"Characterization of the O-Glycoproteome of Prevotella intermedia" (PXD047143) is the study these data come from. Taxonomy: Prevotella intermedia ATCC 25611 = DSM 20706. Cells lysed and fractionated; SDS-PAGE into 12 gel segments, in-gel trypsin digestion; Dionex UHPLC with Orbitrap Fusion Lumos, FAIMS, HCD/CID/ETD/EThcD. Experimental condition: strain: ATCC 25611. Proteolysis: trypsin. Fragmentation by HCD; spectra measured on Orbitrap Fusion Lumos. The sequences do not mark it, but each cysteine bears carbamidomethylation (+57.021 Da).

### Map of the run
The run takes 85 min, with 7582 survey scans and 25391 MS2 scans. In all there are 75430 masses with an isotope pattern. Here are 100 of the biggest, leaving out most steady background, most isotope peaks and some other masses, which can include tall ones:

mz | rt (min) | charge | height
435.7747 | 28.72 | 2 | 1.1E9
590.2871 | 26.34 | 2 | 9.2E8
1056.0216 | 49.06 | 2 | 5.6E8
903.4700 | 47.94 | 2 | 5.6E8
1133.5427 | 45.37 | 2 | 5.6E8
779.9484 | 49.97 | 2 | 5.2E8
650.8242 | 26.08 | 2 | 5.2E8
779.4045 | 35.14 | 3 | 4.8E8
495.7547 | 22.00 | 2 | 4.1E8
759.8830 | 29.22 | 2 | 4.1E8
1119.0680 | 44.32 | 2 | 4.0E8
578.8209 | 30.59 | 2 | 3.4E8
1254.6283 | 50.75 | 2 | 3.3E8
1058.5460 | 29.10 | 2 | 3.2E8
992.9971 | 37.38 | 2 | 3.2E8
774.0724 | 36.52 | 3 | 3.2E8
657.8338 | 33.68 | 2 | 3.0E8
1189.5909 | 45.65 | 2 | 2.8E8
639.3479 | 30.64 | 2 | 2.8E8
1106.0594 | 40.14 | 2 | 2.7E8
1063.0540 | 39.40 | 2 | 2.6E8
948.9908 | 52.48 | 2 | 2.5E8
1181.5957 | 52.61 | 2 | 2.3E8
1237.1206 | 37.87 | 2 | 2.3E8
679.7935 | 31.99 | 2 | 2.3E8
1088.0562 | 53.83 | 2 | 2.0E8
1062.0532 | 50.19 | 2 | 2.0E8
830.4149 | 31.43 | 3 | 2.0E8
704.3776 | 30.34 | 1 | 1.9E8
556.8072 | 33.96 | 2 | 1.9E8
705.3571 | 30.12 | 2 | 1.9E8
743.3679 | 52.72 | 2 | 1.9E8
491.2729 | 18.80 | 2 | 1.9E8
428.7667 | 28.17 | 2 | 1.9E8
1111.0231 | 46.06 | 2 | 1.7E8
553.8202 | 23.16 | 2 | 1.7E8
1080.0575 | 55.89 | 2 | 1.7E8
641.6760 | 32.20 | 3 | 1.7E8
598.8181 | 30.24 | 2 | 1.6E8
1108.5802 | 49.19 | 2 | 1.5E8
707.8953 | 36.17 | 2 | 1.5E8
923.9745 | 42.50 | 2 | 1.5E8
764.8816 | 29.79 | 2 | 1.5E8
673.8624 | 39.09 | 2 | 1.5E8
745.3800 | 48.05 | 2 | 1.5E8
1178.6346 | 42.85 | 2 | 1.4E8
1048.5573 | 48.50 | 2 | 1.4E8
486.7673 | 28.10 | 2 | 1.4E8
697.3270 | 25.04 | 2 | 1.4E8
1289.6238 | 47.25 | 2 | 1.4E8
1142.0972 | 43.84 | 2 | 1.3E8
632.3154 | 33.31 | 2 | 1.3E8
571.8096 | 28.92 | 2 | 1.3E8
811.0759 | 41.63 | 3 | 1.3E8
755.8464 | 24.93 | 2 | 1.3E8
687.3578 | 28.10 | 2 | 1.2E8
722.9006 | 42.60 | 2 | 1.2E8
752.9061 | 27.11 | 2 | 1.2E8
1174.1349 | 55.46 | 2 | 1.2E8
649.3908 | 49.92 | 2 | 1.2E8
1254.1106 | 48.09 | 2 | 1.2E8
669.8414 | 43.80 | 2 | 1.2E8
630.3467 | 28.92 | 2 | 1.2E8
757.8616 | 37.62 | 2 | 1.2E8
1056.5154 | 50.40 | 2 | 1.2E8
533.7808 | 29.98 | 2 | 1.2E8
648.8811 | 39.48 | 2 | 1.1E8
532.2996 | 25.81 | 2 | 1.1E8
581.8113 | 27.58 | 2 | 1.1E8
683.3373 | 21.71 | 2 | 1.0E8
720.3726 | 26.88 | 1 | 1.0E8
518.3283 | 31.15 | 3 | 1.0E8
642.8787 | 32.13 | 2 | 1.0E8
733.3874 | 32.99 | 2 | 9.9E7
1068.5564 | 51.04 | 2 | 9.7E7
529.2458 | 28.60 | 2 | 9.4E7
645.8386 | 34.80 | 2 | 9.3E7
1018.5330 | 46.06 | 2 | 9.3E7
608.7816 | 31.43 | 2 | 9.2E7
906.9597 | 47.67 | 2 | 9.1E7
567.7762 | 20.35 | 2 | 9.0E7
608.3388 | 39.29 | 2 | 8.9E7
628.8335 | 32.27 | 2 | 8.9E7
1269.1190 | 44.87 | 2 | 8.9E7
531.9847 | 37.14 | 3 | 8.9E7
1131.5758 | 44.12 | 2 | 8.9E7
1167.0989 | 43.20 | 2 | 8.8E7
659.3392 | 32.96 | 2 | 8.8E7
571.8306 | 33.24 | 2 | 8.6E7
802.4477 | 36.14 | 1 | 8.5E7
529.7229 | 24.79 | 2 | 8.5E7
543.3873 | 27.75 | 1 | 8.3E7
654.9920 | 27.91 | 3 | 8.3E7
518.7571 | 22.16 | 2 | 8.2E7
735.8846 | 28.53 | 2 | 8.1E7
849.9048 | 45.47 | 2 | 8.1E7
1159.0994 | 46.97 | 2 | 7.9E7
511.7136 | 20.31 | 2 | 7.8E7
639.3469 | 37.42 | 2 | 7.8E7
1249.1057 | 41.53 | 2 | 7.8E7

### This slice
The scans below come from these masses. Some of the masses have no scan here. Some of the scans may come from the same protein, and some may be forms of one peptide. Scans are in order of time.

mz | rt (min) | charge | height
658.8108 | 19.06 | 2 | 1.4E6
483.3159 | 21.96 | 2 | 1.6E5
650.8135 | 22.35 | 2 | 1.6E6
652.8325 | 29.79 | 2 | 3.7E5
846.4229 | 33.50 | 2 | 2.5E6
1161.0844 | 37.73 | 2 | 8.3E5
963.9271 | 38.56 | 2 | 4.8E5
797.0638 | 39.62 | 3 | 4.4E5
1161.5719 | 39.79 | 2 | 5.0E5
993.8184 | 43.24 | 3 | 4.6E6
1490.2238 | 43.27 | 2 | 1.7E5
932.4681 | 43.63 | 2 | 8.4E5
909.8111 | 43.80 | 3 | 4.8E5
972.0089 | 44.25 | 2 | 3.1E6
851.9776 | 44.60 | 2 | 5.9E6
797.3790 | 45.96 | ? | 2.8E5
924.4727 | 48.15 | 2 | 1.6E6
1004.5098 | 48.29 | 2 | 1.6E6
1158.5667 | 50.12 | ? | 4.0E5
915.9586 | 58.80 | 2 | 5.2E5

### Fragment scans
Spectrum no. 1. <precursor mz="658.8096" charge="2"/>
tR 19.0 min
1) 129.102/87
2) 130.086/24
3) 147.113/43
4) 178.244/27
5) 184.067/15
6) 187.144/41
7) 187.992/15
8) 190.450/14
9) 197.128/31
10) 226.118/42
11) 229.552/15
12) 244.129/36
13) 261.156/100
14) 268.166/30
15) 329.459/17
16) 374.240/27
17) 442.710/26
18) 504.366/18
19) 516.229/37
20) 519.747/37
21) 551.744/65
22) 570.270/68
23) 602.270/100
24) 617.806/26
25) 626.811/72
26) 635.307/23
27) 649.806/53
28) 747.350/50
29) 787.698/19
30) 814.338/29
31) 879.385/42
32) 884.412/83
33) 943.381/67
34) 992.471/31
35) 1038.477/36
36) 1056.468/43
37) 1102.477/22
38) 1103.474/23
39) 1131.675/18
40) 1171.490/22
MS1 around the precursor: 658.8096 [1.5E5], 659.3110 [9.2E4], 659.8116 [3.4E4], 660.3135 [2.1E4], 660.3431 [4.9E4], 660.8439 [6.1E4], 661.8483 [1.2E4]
Best match: ITAM(+15.99)HEDEINK (confident)
Protein: Aminotransferase (PI172_0932, A0AAD1F6X8)
What each peak is:
| m/z | ion |
|---|---|
| 261.156 | y2 |
| 602.270 | y10^2 |
| 129.102 | y1-H2O |
| 884.412 | y7 |
| 626.811 | p-CH4SO^2 |
| 570.270 | b5 |
| 943.381 | b8 |
| 551.744 | y9^2 |
| 649.806 | p-H2O^2 |
| 747.350 | y6 |
| 1056.468 | b9 |
| 147.113 | y1 |
| 879.385 | b8-CH4SO |
| 187.144 | a2 |
| 516.229 | y8^2 |
| 519.747 | y9-CH4SO^2 |
| 244.129 | y2-NH3 |
| 197.128 | b2-H2O |
| 992.471 | b9-CH4SO |
| 268.166 | b3-H2O |
| 814.338 | b7 |
| 374.240 | y3 |
| 442.710 | y7^2 |
| 130.086 | y1-NH3 |
| 1103.474 | y9 iso1 |
| 1102.477 | y9 |

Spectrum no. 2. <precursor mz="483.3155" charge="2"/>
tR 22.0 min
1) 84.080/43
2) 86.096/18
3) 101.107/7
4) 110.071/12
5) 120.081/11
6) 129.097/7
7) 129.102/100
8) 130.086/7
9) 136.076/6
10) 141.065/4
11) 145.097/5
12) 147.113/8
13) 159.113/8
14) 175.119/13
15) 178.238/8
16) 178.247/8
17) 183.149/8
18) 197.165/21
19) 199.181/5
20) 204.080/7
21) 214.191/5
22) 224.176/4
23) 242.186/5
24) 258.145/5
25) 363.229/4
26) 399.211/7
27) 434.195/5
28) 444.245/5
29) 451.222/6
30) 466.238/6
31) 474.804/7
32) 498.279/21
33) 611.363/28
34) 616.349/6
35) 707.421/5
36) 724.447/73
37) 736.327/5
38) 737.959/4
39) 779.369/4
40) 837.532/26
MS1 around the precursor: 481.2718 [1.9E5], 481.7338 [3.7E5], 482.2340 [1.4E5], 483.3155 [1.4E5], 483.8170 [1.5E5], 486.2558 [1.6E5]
Best match: KILLVHSR (confident)
Protein: Phosphohydrolase (CTI18_00420, A0A2G8I8Y9)
What each peak is:
| m/z | ion |
|---|---|
| 724.447 | y6 |
| 84.080 | immonium K-NH3 |
| 611.363 | y5 |
| 837.532 | y7 |
| 498.279 | y4 |
| 86.096 | immonium L/I |
| 175.119 | y1 |
| 110.071 | immonium H |
| 399.211 | y3 |
| 101.107 | a1 |
| 474.804 | p-NH3^2 |
| 242.186 | b2 |
| 707.421 | y6-NH3 |
| 214.191 | a2 |
| 224.176 | b2-H2O |

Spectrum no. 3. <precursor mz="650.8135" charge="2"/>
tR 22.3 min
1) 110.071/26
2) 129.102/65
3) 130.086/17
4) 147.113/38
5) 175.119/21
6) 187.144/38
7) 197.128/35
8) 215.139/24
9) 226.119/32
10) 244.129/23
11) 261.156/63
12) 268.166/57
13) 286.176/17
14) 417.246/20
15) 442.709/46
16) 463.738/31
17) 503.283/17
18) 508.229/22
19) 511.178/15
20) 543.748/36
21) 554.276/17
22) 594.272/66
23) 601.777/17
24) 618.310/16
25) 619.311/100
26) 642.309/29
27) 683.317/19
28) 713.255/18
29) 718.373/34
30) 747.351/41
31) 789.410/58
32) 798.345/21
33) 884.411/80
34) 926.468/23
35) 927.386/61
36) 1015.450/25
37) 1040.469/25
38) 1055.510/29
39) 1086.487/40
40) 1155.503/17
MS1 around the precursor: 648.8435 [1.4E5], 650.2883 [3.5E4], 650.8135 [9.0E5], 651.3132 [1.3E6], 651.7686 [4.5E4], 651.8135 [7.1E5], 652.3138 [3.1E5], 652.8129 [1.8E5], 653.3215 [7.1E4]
Against scan 1, this peptide measures about 15.99 Da lighter. Shared peaks include scan 1's y1, y2, y6, y7 and y7^2. Moved by the same mass, divided by the ion's charge: scan 1's b5 to 554.276, b7 to 798.345, b8 to 927.386, b9 to 1040.469, y8^2 to 508.229.
Best match: ITAMHEDEINK (confident)
Protein: Aminotransferase (PI172_0932, A0AAD1F6X8)
What each peak is:
| m/z | ion |
|---|---|
| 884.411 | y7 |
| 594.272 | y10^2 |
| 129.102 | y1-H2O |
| 261.156 | y2 |
| 927.386 | b8 |
| 268.166 | b3-H2O |
| 442.709 | y7^2 |
| 747.351 | y6 |
| 1086.487 | y9 |
| 147.113 | y1 |
| 187.144 | a2 |
| 543.748 | y9^2 |
| 197.128 | b2-H2O |
| 110.071 | immonium H |
| 1015.450 | y8 |
| 1040.469 | b9 |
| 215.139 | b2 |
| 244.129 | y2-NH3 |
| 508.229 | y8^2 |
| 798.345 | b7 |
| 683.317 | b6 |
| 286.176 | b3 |
| 130.086 | y1-NH3 |
| 503.283 | y4 |
| 554.276 | b5 |
| 618.310 | y5 |
| 511.178 | int. HEDE |

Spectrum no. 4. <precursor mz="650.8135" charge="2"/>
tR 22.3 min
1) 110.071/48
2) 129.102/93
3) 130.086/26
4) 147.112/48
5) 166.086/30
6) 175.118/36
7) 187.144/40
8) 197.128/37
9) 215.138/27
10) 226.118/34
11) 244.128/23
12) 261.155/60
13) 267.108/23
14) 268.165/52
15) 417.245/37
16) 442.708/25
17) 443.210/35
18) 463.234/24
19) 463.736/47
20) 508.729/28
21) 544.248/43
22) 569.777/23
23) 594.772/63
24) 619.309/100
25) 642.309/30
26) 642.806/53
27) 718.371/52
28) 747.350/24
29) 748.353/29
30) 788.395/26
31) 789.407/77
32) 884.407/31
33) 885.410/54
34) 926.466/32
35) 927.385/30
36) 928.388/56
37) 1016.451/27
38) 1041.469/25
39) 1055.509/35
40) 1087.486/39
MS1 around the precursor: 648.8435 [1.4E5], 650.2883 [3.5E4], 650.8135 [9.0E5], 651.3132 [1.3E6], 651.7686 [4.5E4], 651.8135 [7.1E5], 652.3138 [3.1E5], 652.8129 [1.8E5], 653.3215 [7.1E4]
The same precursor as scan 3 and at about the same time. Shared peaks include scan 3's b2, b8, y1, y2, y6, y7 and y7^2.
Best match: ITAMHEDEINK (confident)
Protein: Aminotransferase (PI172_0932, A0AAD1F6X8)
What each peak is:
| m/z | ion |
|---|---|
| 129.102 | y1-H2O |
| 261.155 | y2 |
| 268.165 | b3-H2O |
| 110.071 | immonium H |
| 147.112 | y1 |
| 187.144 | a2 |
| 197.128 | b2-H2O |
| 884.407 | y7 |
| 927.385 | b8 |
| 215.138 | b2 |
| 130.086 | y1-NH3 |
| 442.708 | y7^2 |
| 747.350 | y6 |
| 244.128 | y2-NH3 |

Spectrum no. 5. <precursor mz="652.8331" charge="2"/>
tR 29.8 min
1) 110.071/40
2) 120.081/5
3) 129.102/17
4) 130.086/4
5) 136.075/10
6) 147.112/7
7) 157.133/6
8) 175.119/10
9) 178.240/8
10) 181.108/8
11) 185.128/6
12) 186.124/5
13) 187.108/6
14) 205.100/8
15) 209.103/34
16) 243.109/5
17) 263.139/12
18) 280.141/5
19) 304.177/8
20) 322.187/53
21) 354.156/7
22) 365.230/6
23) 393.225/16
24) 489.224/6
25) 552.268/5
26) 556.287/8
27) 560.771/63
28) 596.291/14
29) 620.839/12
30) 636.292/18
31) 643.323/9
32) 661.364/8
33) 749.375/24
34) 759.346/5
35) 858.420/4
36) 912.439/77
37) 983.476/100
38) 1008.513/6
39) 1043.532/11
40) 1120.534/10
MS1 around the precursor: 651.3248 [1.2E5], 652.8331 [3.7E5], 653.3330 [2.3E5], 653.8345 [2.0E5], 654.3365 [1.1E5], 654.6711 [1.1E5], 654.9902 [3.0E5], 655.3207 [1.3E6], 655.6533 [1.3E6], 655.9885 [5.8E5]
Best match: LAHAYLFCGPR (confident)
Protein: DNA polymerase III subunit gamma/tau (dnaX, A0A2M8TRD9)
What each peak is:
| m/z | ion |
|---|---|
| 983.476 | y8 |
| 912.439 | y7 |
| 560.771 | y9^2 |
| 322.187 | b3 |
| 110.071 | immonium H |
| 209.103 | int. AH |
| 749.375 | y6 |
| 636.292 | y5 |
| 393.225 | b4 |
| 596.291 | y10^2 |
| 175.119 | y1 |
| 136.075 | immonium Y |
| 1120.534 | y9 |
| 181.108 | int. AH-CO |
| 304.177 | b3-H2O |
| 556.287 | b5 |
| 489.224 | y4 |
| 185.128 | b2 |
| 157.133 | a2 |
| 365.230 | a4 |
| 280.141 | int. AHA |
| 120.081 | immonium F |

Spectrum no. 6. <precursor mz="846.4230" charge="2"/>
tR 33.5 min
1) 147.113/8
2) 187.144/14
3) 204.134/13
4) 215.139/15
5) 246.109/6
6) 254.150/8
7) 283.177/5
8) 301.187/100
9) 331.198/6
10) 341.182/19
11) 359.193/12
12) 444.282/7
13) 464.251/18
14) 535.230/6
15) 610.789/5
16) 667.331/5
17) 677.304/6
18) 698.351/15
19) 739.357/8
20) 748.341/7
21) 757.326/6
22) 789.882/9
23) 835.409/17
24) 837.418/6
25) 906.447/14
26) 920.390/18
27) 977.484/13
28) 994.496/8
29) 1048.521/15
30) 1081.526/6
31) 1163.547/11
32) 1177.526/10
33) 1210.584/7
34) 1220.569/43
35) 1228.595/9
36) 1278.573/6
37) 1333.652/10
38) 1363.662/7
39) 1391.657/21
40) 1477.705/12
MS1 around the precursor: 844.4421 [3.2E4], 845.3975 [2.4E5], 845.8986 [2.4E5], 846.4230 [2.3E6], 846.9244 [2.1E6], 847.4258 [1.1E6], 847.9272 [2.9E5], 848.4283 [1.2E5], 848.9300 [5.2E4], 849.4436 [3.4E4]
Best match: LTGSLGDAAAHSFYPGK (confident)
Protein: Aminotransferase (PI172_0932, A0AAD1F6X8)
What each peak is:
| m/z | ion |
|---|---|
| 301.187 | y3 |
| 1220.569 | y12 |
| 1391.657 | b14 |
| 341.182 | b4-H2O |
| 464.251 | y4 |
| 835.409 | y7 |
| 215.139 | b2 |
| 1048.521 | y10 |
| 698.351 | y6 |
| 187.144 | a2 |
| 906.447 | y8 |
| 977.484 | y9 |
| 204.134 | y2 |
| 359.193 | b4 |
| 1477.705 | y15 |
| 1163.547 | y11 |
| 1333.652 | y13 |
| 1228.595 | b13 |
| 789.882 | y16^2 |
| 739.357 | y15^2 |
| 147.113 | y1 |
| 994.496 | b11 |
| 254.150 | b3-H2O |
| 1210.584 | b13-H2O |
| 1363.662 | a14 |
| 246.109 | int. TGS |
| 535.230 | int. HSFY |
| 1081.526 | b12 |
| 331.198 | a4 |
| 837.418 | p-H2O^2 |
| 610.789 | y12^2 |
| 283.177 | y3-H2O |
| 667.331 | y13^2 |

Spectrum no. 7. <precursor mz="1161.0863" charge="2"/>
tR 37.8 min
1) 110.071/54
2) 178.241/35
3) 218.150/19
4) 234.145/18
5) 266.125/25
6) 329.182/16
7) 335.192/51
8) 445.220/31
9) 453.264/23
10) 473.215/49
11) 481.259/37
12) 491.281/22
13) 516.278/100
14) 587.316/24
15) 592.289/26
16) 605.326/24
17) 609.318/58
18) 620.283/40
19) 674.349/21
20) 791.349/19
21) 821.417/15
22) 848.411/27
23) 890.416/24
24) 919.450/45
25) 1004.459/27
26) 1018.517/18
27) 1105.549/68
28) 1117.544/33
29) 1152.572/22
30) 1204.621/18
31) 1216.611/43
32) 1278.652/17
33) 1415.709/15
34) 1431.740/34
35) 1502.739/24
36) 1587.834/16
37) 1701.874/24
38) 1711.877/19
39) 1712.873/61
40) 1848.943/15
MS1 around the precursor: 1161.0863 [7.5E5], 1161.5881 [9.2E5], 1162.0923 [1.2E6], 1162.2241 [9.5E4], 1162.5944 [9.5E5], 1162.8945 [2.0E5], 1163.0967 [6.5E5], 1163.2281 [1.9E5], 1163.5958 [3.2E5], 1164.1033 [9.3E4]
Best match: TYAHFNGVNLVSVANENGVTSK (probable)
Protein: Probable glycine dehydrogenase (decarboxylating) subunit 1 (gcvPA, A0A2G9IEW3)
What each peak is:
| m/z | ion |
|---|---|
| 1105.549 | y11 |
| 110.071 | immonium H |
| 335.192 | y3 |
| 473.215 | b4 |
| 919.450 | y9 |
| 1216.611 | b11 |
| 620.283 | b5 |
| 1431.740 | y14 |
| 1117.544 | b10 |
| 445.220 | a4 |
| 1004.459 | b9 |
| 848.411 | y8 |
| 592.289 | a5 |
| 890.416 | b8 |
| 587.316 | y6-H2O |
| 1701.874 | y17 |
| 605.326 | y6 |
| 491.281 | y5 |
| 1152.572 | p-NH3^2 |
| 791.349 | b7 |
| 234.145 | y2 |
| 1204.621 | y12 |
| 1018.517 | y10 |
| 1587.834 | y16 |
| 1848.943 | y18 |

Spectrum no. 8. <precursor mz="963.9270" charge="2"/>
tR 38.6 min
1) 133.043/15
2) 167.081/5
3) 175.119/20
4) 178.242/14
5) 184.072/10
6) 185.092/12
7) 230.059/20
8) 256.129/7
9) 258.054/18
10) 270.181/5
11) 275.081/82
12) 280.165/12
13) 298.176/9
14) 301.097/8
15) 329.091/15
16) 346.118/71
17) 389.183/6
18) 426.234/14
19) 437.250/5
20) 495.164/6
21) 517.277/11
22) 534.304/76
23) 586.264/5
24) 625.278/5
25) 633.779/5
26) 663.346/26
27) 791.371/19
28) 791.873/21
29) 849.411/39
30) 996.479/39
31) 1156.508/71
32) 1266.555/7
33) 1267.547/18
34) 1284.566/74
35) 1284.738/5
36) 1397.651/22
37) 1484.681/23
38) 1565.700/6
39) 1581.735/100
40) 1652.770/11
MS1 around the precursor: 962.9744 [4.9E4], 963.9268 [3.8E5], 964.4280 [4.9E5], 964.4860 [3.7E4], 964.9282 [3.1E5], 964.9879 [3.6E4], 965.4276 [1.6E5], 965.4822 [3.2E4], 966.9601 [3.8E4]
Best match: CNAPSIQCFGEEPYVR (confident)
Protein: Phosphohydrolase (CTI18_00420, A0A2G8I8Y9)
What each peak is:
| m/z | ion |
|---|---|
| 1581.735 | y13 |
| 275.081 | b2 |
| 534.304 | y4 |
| 1284.566 | y10 |
| 1156.508 | y9 |
| 346.118 | b3 |
| 849.411 | y7 |
| 996.479 | y8 |
| 663.346 | y5 |
| 1484.681 | y12 |
| 1397.651 | y11 |
| 791.873 | y13^2 iso1 |
| 175.119 | y1 |
| 791.371 | y13^2 |
| 1267.547 | y10-NH3 |
| 258.054 | b2-NH3 |
| 133.043 | a1 |
| 329.091 | b3-NH3 |
| 426.234 | int. PSIQ |
| 185.092 | int. PS |
| 280.165 | int. PSI-H2O |
| 517.277 | y4-NH3 |
| 1652.770 | y14 |
| 298.176 | int. PSI |
| 1266.555 | y10-H2O |
| 256.129 | int. APS |
| 586.264 | int. PSIQC |
| 167.081 | int. PS-H2O |
| 625.278 | b6-H2O |
| 437.250 | y3 |
| 633.779 | y10-H2O^2 |

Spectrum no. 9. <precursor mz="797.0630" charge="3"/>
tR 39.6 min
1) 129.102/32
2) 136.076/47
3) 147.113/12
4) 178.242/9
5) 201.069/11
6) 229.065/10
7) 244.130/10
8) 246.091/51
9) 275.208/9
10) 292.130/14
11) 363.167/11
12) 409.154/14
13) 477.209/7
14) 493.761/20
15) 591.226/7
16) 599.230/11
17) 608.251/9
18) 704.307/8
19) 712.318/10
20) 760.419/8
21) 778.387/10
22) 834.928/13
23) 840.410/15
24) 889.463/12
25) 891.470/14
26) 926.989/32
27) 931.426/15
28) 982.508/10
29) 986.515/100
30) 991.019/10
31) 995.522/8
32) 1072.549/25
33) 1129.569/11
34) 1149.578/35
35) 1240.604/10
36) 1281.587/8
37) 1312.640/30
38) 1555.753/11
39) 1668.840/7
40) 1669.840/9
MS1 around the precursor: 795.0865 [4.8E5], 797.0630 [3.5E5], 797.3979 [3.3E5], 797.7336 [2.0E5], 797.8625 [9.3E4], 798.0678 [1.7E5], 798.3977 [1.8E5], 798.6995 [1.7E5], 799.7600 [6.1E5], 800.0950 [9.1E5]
Best match: MNYQAIIDKYYPEENELKK (confident)
Protein: Phosphohydrolase (CTI18_00420, A0A2G8I8Y9)
What each peak is:
| m/z | ion |
|---|---|
| 986.515 | y8 |
| 246.091 | b2 |
| 136.076 | immonium Y |
| 1149.578 | y9 |
| 129.102 | y1-H2O |
| 926.989 | y15^2 |
| 1312.640 | y10 |
| 1072.549 | y17^2 |
| 493.761 | y8^2 |
| 931.426 | b8-H2O |
| 409.154 | b3 |
| 292.130 | int. YQ |
| 891.470 | y14^2 |
| 834.928 | y13^2 |
| 889.463 | y7 |
| 147.113 | y1 |
| 1129.569 | y18^2 |
| 363.167 | int. YQA |
| 599.230 | int. PEENE |
| 1555.753 | y12 |
| 244.130 | int. DK |
| 1240.604 | b10 |
| 991.019 | y16^2 |
| 712.318 | int. PEENEL |
| 778.387 | y12^2 |
| 229.065 | b2-NH3 |
| 982.508 | y16-NH3^2 |
| 275.208 | y2 |
| 1669.840 | y13 iso1 |
| 608.251 | b5 |
| 760.419 | y6 |
| 704.307 | b6-NH3 |
| 477.209 | int. NYQA |
| 591.226 | b5-NH3 |
| 1668.840 | y13 |

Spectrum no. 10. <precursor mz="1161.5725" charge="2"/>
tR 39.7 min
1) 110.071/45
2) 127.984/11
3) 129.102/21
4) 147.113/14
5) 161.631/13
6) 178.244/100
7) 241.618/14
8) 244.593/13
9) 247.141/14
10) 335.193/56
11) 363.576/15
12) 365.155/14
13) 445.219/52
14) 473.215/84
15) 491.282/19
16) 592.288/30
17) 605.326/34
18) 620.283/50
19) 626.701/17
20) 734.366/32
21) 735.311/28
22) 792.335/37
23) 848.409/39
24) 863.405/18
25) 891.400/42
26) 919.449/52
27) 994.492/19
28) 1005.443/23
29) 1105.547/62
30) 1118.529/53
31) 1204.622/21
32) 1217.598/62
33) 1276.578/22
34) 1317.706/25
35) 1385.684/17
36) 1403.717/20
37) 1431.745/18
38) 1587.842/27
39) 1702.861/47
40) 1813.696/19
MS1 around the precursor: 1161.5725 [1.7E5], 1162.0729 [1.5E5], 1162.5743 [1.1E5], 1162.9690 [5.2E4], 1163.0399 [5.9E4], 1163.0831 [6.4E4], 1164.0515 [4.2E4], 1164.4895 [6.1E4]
Against scan 7, the neutral mass is about 0.97 Da heavier. Recurring here: scan 7's y5, y6, y8, y9, y11, y12, y14 and y16. Shifted by that mass: scan 7's b7 to 792.335, b8 to 891.400, b9 to 1005.443, b10 to 1118.529, b11 to 1217.598.
Best match: TYAHFN(+0.98)GVNLVSVANENGVTSK (confident)
Protein: Probable glycine dehydrogenase (decarboxylating) subunit 1 (gcvPA, A0A2G9IEW3)
What each peak is:
| m/z | ion |
|---|---|
| 473.215 | b4 |
| 1105.547 | y11 |
| 1217.598 | b11 |
| 335.193 | y3 |
| 1118.529 | b10 |
| 445.219 | a4 |
| 919.449 | y9 |
| 620.283 | b5 |
| 1702.861 | y17 |
| 110.071 | immonium H |
| 891.400 | b8 |
| 848.409 | y8 |
| 792.335 | b7 |
| 605.326 | y6 |
| 734.366 | y7 |
| 592.288 | a5 |
| 735.311 | b6 |
| 1587.842 | y16 |
| 1317.706 | y13 |
| 1005.443 | b9 |
| 129.102 | y1-H2O |
| 1204.622 | y12 |
| 491.282 | y5 |
| 863.405 | a8 |
| 1431.745 | y14 |
| 1385.684 | b13-H2O |
| 147.113 | y1 |

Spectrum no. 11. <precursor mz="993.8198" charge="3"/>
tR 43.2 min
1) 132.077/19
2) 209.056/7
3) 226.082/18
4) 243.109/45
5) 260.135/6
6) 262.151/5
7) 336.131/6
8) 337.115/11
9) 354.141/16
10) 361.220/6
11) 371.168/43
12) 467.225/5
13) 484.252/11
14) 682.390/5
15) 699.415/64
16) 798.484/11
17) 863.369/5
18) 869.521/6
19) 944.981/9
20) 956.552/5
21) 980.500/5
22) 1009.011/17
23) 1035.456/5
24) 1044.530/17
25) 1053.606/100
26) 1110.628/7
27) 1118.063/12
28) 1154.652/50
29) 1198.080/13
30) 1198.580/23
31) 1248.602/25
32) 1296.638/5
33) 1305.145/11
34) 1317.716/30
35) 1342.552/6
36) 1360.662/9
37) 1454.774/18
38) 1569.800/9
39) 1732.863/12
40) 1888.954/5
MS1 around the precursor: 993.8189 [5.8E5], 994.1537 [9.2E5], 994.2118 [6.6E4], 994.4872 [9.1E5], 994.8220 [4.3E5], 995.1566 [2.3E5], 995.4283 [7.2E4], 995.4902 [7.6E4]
Best match: NQQLTCFAGAGVYDHYTPSAVPQIVSR (confident)
Protein: Probable glycine dehydrogenase (decarboxylating) subunit 1 (gcvPA, A0A2G9IEW3)
What each peak is:
| m/z | ion |
|---|---|
| 1053.606 | y10 |
| 699.415 | y6 |
| 1154.652 | y11 |
| 243.109 | b2 |
| 371.168 | b3 |
| 1317.716 | y12 |
| 1248.602 | y23^2 |
| 1198.580 | y22^2 iso1 |
| 1454.774 | y13 |
| 226.082 | b2-NH3 |
| 1009.011 | y19^2 |
| 1044.530 | y20^2 |
| 354.141 | b3-NH3 |
| 1198.080 | y22^2 |
| 1732.863 | y15 |
| 1118.063 | y21^2 |
| 798.484 | y7 |
| 484.252 | b4 |
| 1305.145 | y24^2 |
| 944.981 | y17^2 |
| 1360.662 | y25-NH3^2 |
| 1569.800 | y14 |
| 869.521 | y8 |
| 361.220 | y3 |
| 1888.954 | y17 |
| 682.390 | y6-NH3 |
| 467.225 | b4-NH3 |
| 980.500 | y18^2 |
| 1296.638 | y24-NH3^2 |
| 262.151 | y2 |
| 956.552 | y9 |

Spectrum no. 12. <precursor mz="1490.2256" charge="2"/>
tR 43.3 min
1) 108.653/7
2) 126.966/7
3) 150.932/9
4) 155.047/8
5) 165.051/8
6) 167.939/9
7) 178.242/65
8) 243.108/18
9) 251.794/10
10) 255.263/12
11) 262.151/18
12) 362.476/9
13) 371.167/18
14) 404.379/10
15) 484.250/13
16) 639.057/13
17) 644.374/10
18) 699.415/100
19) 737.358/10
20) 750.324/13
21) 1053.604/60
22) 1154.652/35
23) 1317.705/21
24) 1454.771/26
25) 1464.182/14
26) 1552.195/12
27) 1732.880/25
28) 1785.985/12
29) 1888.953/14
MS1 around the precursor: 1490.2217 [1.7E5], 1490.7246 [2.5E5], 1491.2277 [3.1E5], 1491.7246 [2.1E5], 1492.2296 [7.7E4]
Same neutral mass as scan 11, at another charge and at about the same time. Shared peaks include that scan's b4, y2, y6, y10, y11, y12, y13 and y17.
Best match: NQQLTCFAGAGVYDHYTPSAVPQIVSR (probable)
Protein: Probable glycine dehydrogenase (decarboxylating) subunit 1 (gcvPA, A0A2G9IEW3)
What each peak is:
| m/z | ion |
|---|---|
| 699.415 | y6 |
| 1053.604 | y10 |
| 1154.652 | y11 |
| 1454.771 | y13 |
| 1317.705 | y12 |
| 371.167 | b3 |
| 262.151 | y2 |
| 243.108 | b2 |
| 1888.953 | y17 |
| 484.250 | b4 |

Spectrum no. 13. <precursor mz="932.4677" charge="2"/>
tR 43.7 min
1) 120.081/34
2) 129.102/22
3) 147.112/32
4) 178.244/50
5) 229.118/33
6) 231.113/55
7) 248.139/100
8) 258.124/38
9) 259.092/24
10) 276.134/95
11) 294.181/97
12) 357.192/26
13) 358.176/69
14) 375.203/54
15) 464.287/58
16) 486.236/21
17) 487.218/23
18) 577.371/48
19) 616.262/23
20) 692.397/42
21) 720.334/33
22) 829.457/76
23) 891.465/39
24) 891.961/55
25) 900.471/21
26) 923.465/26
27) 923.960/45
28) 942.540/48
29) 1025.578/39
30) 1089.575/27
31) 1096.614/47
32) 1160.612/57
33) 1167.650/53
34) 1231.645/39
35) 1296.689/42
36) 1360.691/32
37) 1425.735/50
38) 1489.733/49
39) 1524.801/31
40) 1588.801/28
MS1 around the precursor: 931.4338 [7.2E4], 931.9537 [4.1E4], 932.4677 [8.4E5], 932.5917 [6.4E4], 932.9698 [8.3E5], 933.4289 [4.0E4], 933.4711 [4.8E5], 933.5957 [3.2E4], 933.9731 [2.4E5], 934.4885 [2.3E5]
Best match: QFVEEAAM(+15.99)LHDIGIFK (confident)
Protein: Phosphohydrolase (CTI18_00420, A0A2G8I8Y9)
What each peak is:
| m/z | ion |
|---|---|
| 248.139 | a2 |
| 294.181 | y2 |
| 276.134 | b2 |
| 829.457 | y7 |
| 358.176 | b3-NH3 |
| 464.287 | y4 |
| 1160.612 | y10 |
| 375.203 | b3 |
| 1167.650 | y11-CH4SO |
| 1425.735 | y13-CH4SO |
| 1489.733 | y13 |
| 577.371 | y5 |
| 942.540 | y8 |
| 1096.614 | y10-CH4SO |
| 923.960 | p-NH3^2 |
| 692.397 | y6 |
| 1296.689 | y12-CH4SO |
| 1025.578 | y9-CH4SO |
| 1231.645 | y11 |
| 258.124 | b2-H2O |
| 120.081 | immonium F |
| 720.334 | b13-H2O^2 |
| 229.118 | int. VE |
| 147.112 | y1 |
| 1360.691 | y12 |
| 1524.801 | y14-CH4SO |
| 1588.801 | y14 |
| 1089.575 | y9 |
| 923.465 | p-H2O^2 |
| 357.192 | b3-H2O |
| 259.092 | int. EE |
| 487.218 | b4-NH3 |
| 616.262 | b5-NH3 |
| 129.102 | y1-H2O |
| 486.236 | b4-H2O |
| 900.471 | p-CH4SO^2 |

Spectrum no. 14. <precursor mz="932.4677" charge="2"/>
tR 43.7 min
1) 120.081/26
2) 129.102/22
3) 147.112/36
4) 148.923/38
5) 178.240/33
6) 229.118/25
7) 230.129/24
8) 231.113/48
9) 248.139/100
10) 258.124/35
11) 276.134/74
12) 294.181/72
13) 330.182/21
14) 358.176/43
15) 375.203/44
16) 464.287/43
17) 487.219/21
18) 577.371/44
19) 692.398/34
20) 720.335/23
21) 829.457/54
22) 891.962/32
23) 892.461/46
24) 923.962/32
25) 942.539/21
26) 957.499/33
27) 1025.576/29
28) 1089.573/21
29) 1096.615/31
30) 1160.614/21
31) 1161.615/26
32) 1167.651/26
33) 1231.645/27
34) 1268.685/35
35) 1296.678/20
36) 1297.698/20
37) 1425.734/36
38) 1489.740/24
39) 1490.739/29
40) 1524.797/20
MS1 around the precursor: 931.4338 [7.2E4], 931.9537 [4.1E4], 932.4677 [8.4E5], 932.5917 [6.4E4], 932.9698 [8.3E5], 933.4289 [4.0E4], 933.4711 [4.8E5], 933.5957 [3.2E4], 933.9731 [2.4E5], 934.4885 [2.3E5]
The same precursor as scan 13 and at about the same time. Recurring here: scan 13's y5, y6, y7, y8, y9, y10, y11 and y13.
Best match: QFVEEAAM(+15.99)LHDIGIFK (confident)
Protein: Phosphohydrolase (CTI18_00420, A0A2G8I8Y9)
What each peak is:
| m/z | ion |
|---|---|
| 248.139 | a2 |
| 276.134 | b2 |
| 294.181 | y2 |
| 829.457 | y7 |
| 375.203 | b3 |
| 577.371 | y5 |
| 464.287 | y4 |
| 358.176 | b3-NH3 |
| 147.112 | y1 |
| 1425.734 | y13-CH4SO |
| 258.124 | b2-H2O |
| 692.398 | y6 |
| 923.962 | p-NH3^2 |
| 1096.615 | y10-CH4SO |
| 1490.739 | y13 iso1 |
| 1025.576 | y9-CH4SO |
| 1231.645 | y11 |
| 1161.615 | y10 iso1 |
| 1167.651 | y11-CH4SO |
| 120.081 | immonium F |
| 229.118 | int. VE |
| 1489.740 | y13 |
| 720.335 | b13-H2O^2 |
| 129.102 | y1-H2O |
| 1089.573 | y9 |
| 942.539 | y8 |
| 1160.614 | y10 |
| 487.219 | b4-NH3 |
| 1524.797 | y14-CH4SO |

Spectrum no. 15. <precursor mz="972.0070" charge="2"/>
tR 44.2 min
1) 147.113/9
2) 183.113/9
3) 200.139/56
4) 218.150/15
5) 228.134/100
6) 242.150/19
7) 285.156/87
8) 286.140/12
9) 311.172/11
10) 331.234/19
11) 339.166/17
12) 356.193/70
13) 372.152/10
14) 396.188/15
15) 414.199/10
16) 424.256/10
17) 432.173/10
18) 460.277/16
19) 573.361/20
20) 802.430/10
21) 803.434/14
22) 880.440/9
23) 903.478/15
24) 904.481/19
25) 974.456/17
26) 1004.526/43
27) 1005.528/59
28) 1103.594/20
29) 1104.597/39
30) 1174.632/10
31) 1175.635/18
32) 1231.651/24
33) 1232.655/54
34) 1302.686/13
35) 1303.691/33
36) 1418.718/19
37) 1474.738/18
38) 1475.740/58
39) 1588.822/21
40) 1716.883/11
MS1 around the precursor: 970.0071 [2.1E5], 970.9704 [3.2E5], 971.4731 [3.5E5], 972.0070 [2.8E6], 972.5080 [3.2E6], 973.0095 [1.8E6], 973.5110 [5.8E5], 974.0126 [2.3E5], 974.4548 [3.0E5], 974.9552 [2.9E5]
Best match: NLGALGDAGAVTTNDLELAK (confident)
Protein: Aminotransferase (PI172_0932, A0AAD1F6X8)
What each peak is:
| m/z | ion |
|---|---|
| 228.134 | b2 |
| 285.156 | b3 |
| 356.193 | b4 |
| 200.139 | a2 |
| 1004.526 | y9 |
| 1231.651 | y12 |
| 1103.594 | y10 |
| 573.361 | y5 |
| 331.234 | y3 |
| 242.150 | int. LGA |
| 1474.738 | y15 |
| 339.166 | b4-NH3 |
| 460.277 | y4 |
| 903.478 | y8 |
| 218.150 | y2 |
| 1302.686 | y13 |
| 286.140 | int. LGD |
| 432.173 | int. TTND |
| 802.430 | y7 |
| 1174.632 | y11 |
| 147.113 | y1 |

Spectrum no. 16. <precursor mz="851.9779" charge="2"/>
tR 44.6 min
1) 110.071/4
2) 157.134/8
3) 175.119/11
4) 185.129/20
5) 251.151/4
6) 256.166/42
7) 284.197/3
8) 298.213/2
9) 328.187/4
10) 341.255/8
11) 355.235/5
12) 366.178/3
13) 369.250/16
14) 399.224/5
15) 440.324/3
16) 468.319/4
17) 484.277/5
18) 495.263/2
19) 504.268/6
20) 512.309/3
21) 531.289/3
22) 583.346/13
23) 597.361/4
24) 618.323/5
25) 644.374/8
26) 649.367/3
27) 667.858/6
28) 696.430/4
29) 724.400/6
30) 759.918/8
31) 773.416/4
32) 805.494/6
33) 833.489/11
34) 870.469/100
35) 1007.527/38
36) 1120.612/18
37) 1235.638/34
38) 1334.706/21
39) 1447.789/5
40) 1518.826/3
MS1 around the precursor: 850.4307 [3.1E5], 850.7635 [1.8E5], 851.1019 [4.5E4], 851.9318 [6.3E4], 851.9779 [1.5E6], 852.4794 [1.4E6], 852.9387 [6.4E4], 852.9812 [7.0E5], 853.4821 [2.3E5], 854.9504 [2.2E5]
Best match: ALALVDLHPELQLDR (confident)
Protein: Phosphohydrolase (CTI18_00420, A0A2G8I8Y9)
What each peak is:
| m/z | ion |
|---|---|
| 870.469 | y7 |
| 256.166 | b3 |
| 1007.527 | y8 |
| 1235.638 | y10 |
| 1334.706 | y11 |
| 185.129 | b2 |
| 1120.612 | y9 |
| 369.250 | b4 |
| 583.346 | b6 |
| 833.489 | b8 |
| 175.119 | y1 |
| 341.255 | a4 |
| 157.134 | a2 |
| 644.374 | y5 |
| 759.918 | y13^2 |
| 805.494 | a8 |
| 667.858 | y11^2 |
| 504.268 | y8^2 |
| 724.400 | y12^2 |
| 484.277 | int. ELQL |
| 399.224 | int. ALVD |
| 1447.789 | y12 |
| 355.235 | int. LQL |
| 618.323 | y10^2 |
| 696.430 | b7 |
| 110.071 | immonium H |
| 328.187 | int. LVD |
| 251.151 | int. LH |
| 468.319 | b5 |
| 773.416 | y6 |
| 1518.826 | y13 |
| 366.178 | int. DLH |
| 284.197 | int. ALV |
| 531.289 | y4 |
| 440.324 | a5 |
| 298.213 | int. LAL |
| 495.263 | y8-H2O^2 |

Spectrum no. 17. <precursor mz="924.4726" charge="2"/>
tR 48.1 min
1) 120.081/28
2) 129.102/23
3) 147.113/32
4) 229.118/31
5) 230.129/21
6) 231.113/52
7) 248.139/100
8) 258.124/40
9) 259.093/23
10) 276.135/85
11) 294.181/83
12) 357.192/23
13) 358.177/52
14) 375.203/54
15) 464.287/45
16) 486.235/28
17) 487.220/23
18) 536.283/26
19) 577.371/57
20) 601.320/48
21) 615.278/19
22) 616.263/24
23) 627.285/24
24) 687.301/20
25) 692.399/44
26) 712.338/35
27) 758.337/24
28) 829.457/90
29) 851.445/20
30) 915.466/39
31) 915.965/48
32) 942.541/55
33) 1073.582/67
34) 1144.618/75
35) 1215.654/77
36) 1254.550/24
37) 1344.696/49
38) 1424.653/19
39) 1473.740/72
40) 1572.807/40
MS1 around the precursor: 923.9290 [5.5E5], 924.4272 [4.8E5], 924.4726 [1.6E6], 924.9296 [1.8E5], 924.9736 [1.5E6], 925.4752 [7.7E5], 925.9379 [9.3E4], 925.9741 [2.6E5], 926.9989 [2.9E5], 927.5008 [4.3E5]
Compared with scan 13, this peptide measures about 15.99 Da lighter. Shared peaks include scan 13's b3, y1, y2, y4, y5, y6, y7 and y8. Moved by the same mass: that scan's y9 to 1073.582, y10 to 1144.618, y11 to 1215.654, y12 to 1344.696, y13 to 1473.740.
Best match: QFVEEAAMLHDIGIFK (confident)
Protein: Phosphohydrolase (CTI18_00420, A0A2G8I8Y9)
What each peak is:
| m/z | ion |
|---|---|
| 248.139 | a2 |
| 829.457 | y7 |
| 276.135 | b2 |
| 294.181 | y2 |
| 1215.654 | y11 |
| 1144.618 | y10 |
| 1473.740 | y13 |
| 1073.582 | y9 |
| 577.371 | y5 |
| 942.541 | y8 |
| 375.203 | b3 |
| 358.177 | b3-NH3 |
| 1344.696 | y12 |
| 915.965 | p-NH3^2 |
| 464.287 | y4 |
| 692.399 | y6 |
| 1572.807 | y14 |
| 258.124 | b2-H2O |
| 915.466 | p-H2O^2 |
| 712.338 | b13-H2O^2 |
| 147.113 | y1 |
| 229.118 | int. VE |
| 120.081 | immonium F |
| 486.235 | b4-H2O |
| 616.263 | b5-NH3 |
| 758.337 | b7-NH3 |
| 627.285 | b11-H2O^2 |
| 1254.550 | b11-NH3 |
| 487.220 | b4-NH3 |
| 357.192 | b3-H2O |
| 259.093 | int. EE |
| 129.102 | y1-H2O |
| 687.301 | b6-NH3 |
| 851.445 | y15-H2O^2 |
| 1424.653 | b13-NH3 |
| 615.278 | b5-H2O |

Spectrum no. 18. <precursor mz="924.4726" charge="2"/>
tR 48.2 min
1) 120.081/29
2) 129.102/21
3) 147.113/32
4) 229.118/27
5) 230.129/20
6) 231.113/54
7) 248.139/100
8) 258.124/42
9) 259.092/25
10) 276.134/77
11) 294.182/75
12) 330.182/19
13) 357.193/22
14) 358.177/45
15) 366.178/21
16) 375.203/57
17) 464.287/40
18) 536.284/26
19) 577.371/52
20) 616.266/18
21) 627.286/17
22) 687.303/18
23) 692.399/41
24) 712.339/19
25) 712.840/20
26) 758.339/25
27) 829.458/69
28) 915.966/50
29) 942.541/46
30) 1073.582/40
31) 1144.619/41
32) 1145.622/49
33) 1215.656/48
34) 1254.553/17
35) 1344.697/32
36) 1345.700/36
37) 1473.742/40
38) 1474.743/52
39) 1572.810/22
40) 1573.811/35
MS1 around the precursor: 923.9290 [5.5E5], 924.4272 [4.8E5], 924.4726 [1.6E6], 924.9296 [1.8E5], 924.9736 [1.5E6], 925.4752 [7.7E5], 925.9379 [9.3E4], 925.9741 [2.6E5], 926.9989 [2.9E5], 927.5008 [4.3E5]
Same precursor as scan 17 and at about the same time. The peaks in common include that scan's y7, y8, y9, y10, y11, y12, y13 and y14.
Best match: QFVEEAAMLHDIGIFK (confident)
Protein: Phosphohydrolase (CTI18_00420, A0A2G8I8Y9)
What each peak is:
| m/z | ion |
|---|---|
| 248.139 | a2 |
| 276.134 | b2 |
| 294.182 | y2 |
| 829.458 | y7 |
| 375.203 | b3 |
| 577.371 | y5 |
| 1474.743 | y13 iso1 |
| 915.966 | p-NH3^2 |
| 1145.622 | y10 iso1 |
| 1215.656 | y11 |
| 942.541 | y8 |
| 358.177 | b3-NH3 |
| 258.124 | b2-H2O |
| 1144.619 | y10 |
| 692.399 | y6 |
| 1073.582 | y9 |
| 464.287 | y4 |
| 1473.742 | y13 |
| 1345.700 | y12 iso1 |
| 1573.811 | y14 iso1 |
| 147.113 | y1 |
| 1344.697 | y12 |
| 120.081 | immonium F |
| 229.118 | int. VE |
| 758.339 | b7-NH3 |
| 259.092 | int. EE |
| 357.193 | b3-H2O |
| 1572.810 | y14 |
| 129.102 | y1-H2O |
| 366.178 | int. LHD |
| 712.840 | b13-H2O^2 iso1 |
| 712.339 | b13-H2O^2 |
| 616.266 | b5-NH3 |
| 687.303 | b6-NH3 |
| 1254.553 | b11-NH3 |
| 627.286 | b11-H2O^2 |

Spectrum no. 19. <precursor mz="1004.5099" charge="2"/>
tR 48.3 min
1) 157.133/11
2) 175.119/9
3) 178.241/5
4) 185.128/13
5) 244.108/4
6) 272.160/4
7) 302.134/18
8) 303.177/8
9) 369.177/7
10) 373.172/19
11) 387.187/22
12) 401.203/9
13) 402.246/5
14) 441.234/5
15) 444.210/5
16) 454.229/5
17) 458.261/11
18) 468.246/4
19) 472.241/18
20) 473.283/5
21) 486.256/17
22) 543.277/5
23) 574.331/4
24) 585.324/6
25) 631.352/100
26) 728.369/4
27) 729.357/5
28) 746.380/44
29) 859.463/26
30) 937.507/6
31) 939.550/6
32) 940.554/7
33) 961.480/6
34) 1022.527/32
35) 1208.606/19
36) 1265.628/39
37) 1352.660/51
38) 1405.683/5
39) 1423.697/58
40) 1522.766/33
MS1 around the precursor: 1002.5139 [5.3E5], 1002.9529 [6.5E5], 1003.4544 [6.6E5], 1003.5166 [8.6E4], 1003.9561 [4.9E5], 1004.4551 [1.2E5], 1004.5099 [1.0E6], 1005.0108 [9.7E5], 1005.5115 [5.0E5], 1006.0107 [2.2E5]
Best match: AISDVVASGWYLN(+0.98)GTAVQR (confident)
Protein: Aminotransferase (PI172_0932, A0AAD1F6X8)
What each peak is:
| m/z | ion |
|---|---|
| 631.352 | y6 |
| 1423.697 | y13 |
| 1352.660 | y12 |
| 746.380 | y7 |
| 1265.628 | y11 |
| 1522.766 | y14 |
| 1022.527 | y9 |
| 859.463 | y8 |
| 387.187 | b4 |
| 1208.606 | y10 |
| 302.134 | int. SDV |
| 486.256 | b5 |
| 185.128 | b2 |
| 157.133 | a2 |
| 458.261 | a5 |
| 175.119 | y1 |
| 401.203 | int. SDVV |
| 303.177 | y2 |
| 369.177 | b4-H2O |
| 585.324 | b6 |
| 473.283 | y4 |
| 402.246 | y3 |
| 1405.683 | y13-H2O |
| 729.357 | y7-NH3 |
| 272.160 | b3 |
| 728.369 | y7-H2O |
| 468.246 | b5-H2O |
| 244.108 | int. GW |
| 574.331 | y5 |

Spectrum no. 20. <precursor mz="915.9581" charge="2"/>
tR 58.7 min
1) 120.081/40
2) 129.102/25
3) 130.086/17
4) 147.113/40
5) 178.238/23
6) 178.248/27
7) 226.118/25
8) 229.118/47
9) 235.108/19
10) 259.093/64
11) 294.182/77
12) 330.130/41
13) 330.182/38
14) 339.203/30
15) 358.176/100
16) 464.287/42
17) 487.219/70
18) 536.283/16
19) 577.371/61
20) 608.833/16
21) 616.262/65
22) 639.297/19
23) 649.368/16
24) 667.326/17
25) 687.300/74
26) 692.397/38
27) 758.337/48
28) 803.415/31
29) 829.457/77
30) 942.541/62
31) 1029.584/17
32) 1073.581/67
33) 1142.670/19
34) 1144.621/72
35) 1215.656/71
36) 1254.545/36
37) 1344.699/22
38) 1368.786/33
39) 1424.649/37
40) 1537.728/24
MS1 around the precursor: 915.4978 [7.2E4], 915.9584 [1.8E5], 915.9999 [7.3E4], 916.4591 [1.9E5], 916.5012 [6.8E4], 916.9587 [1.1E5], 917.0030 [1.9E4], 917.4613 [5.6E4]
Against scan 17, the neutral mass is about 17.03 Da lighter. Shared peaks include scan 17's y5, y6, y7, y8, y9, y10, y11 and y12. Shifted by that mass: that scan's b3 to 358.176.
Best match: (-17.03)-QFVEEAAMLHDIGIFK (confident)
Protein: Phosphohydrolase (CTI18_00420, A0A2G8I8Y9)
What each peak is:
| m/z | ion |
|---|---|
| 358.176 | b3 |
| 829.457 | y7 |
| 294.182 | y2 |
| 687.300 | b6 |
| 1144.621 | y10 |
| 1215.656 | y11 |
| 487.219 | b4 |
| 1073.581 | y9 |
| 616.262 | b5 |
| 259.093 | int. EE |
| 942.541 | y8 |
| 577.371 | y5 |
| 758.337 | b7 |
| 229.118 | int. VE |
| 464.287 | y4 |
| 330.130 | int. EEA |
| 147.113 | y1 |
| 120.081 | immonium F |
| 692.397 | y6 |
| 330.182 | a3 |
| 1424.649 | b13 |
| 1254.545 | b11 |
| 129.102 | y1-H2O |
| 1537.728 | b14 |
| 1344.699 | y12 |
| 130.086 | y1-NH3 |

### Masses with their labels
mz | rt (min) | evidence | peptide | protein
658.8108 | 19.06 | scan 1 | ITAM(+15.99)HEDEINK | Aminotransferase (A0AAD1F6X8)
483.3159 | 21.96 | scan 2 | KILLVHSR | Phosphohydrolase (A0A2G8I8Y9)
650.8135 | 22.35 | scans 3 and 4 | ITAMHEDEINK | Aminotransferase (A0AAD1F6X8)
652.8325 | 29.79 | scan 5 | LAHAYLFCGPR | dnaX
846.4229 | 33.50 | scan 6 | LTGSLGDAAAHSFYPGK | Aminotransferase (A0AAD1F6X8)
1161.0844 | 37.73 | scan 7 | TYAHFNGVNLVSVANENGVTSK | gcvPA
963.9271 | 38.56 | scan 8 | CNAPSIQCFGEEPYVR | Phosphohydrolase (A0A2G8I8Y9)
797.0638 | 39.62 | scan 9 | MNYQAIIDKYYPEENELKK | Phosphohydrolase (A0A2G8I8Y9)
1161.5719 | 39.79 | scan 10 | TYAHFN(+0.98)GVNLVSVANENGVTSK | gcvPA
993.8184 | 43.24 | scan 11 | NQQLTCFAGAGVYDHYTPSAVPQIVSR | gcvPA
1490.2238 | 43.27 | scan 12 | NQQLTCFAGAGVYDHYTPSAVPQIVSR | gcvPA
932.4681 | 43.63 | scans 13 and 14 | QFVEEAAM(+15.99)LHDIGIFK | Phosphohydrolase (A0A2G8I8Y9)
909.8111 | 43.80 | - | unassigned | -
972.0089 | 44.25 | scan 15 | NLGALGDAGAVTTNDLELAK | Aminotransferase (A0AAD1F6X8)
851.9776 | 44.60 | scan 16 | ALALVDLHPELQLDR | Phosphohydrolase (A0A2G8I8Y9)
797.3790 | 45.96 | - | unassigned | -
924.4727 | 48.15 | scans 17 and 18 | QFVEEAAMLHDIGIFK | Phosphohydrolase (A0A2G8I8Y9)
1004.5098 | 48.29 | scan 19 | AISDVVASGWYLN(+0.98)GTAVQR | Aminotransferase (A0AAD1F6X8)
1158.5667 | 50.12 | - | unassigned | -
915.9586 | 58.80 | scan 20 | (-17.03)-QFVEEAAMLHDIGIFK | Phosphohydrolase (A0A2G8I8Y9)

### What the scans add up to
- Scans 1, 3, 4, 6, 15 and 19: 4 peptides of Aminotransferase (PI172_0932, A0AAD1F6X8). These scans cover residues 16-45 and 179-215 of its 371 residues.
- Scans 2, 8, 9, 13, 14, 16, 17, 18 and 20: 5 peptides of Phosphohydrolase (CTI18_00420, A0A2G8I8Y9). These scans cover residues 1-26 and 32-78 of its 182 residues.
- Scans 7, 10, 11 and 12: 2 peptides of Probable glycine dehydrogenase (decarboxylating) subunit 1 (gcvPA, A0A2G9IEW3). These scans cover residues 64-90 and 172-193 of its 436 residues.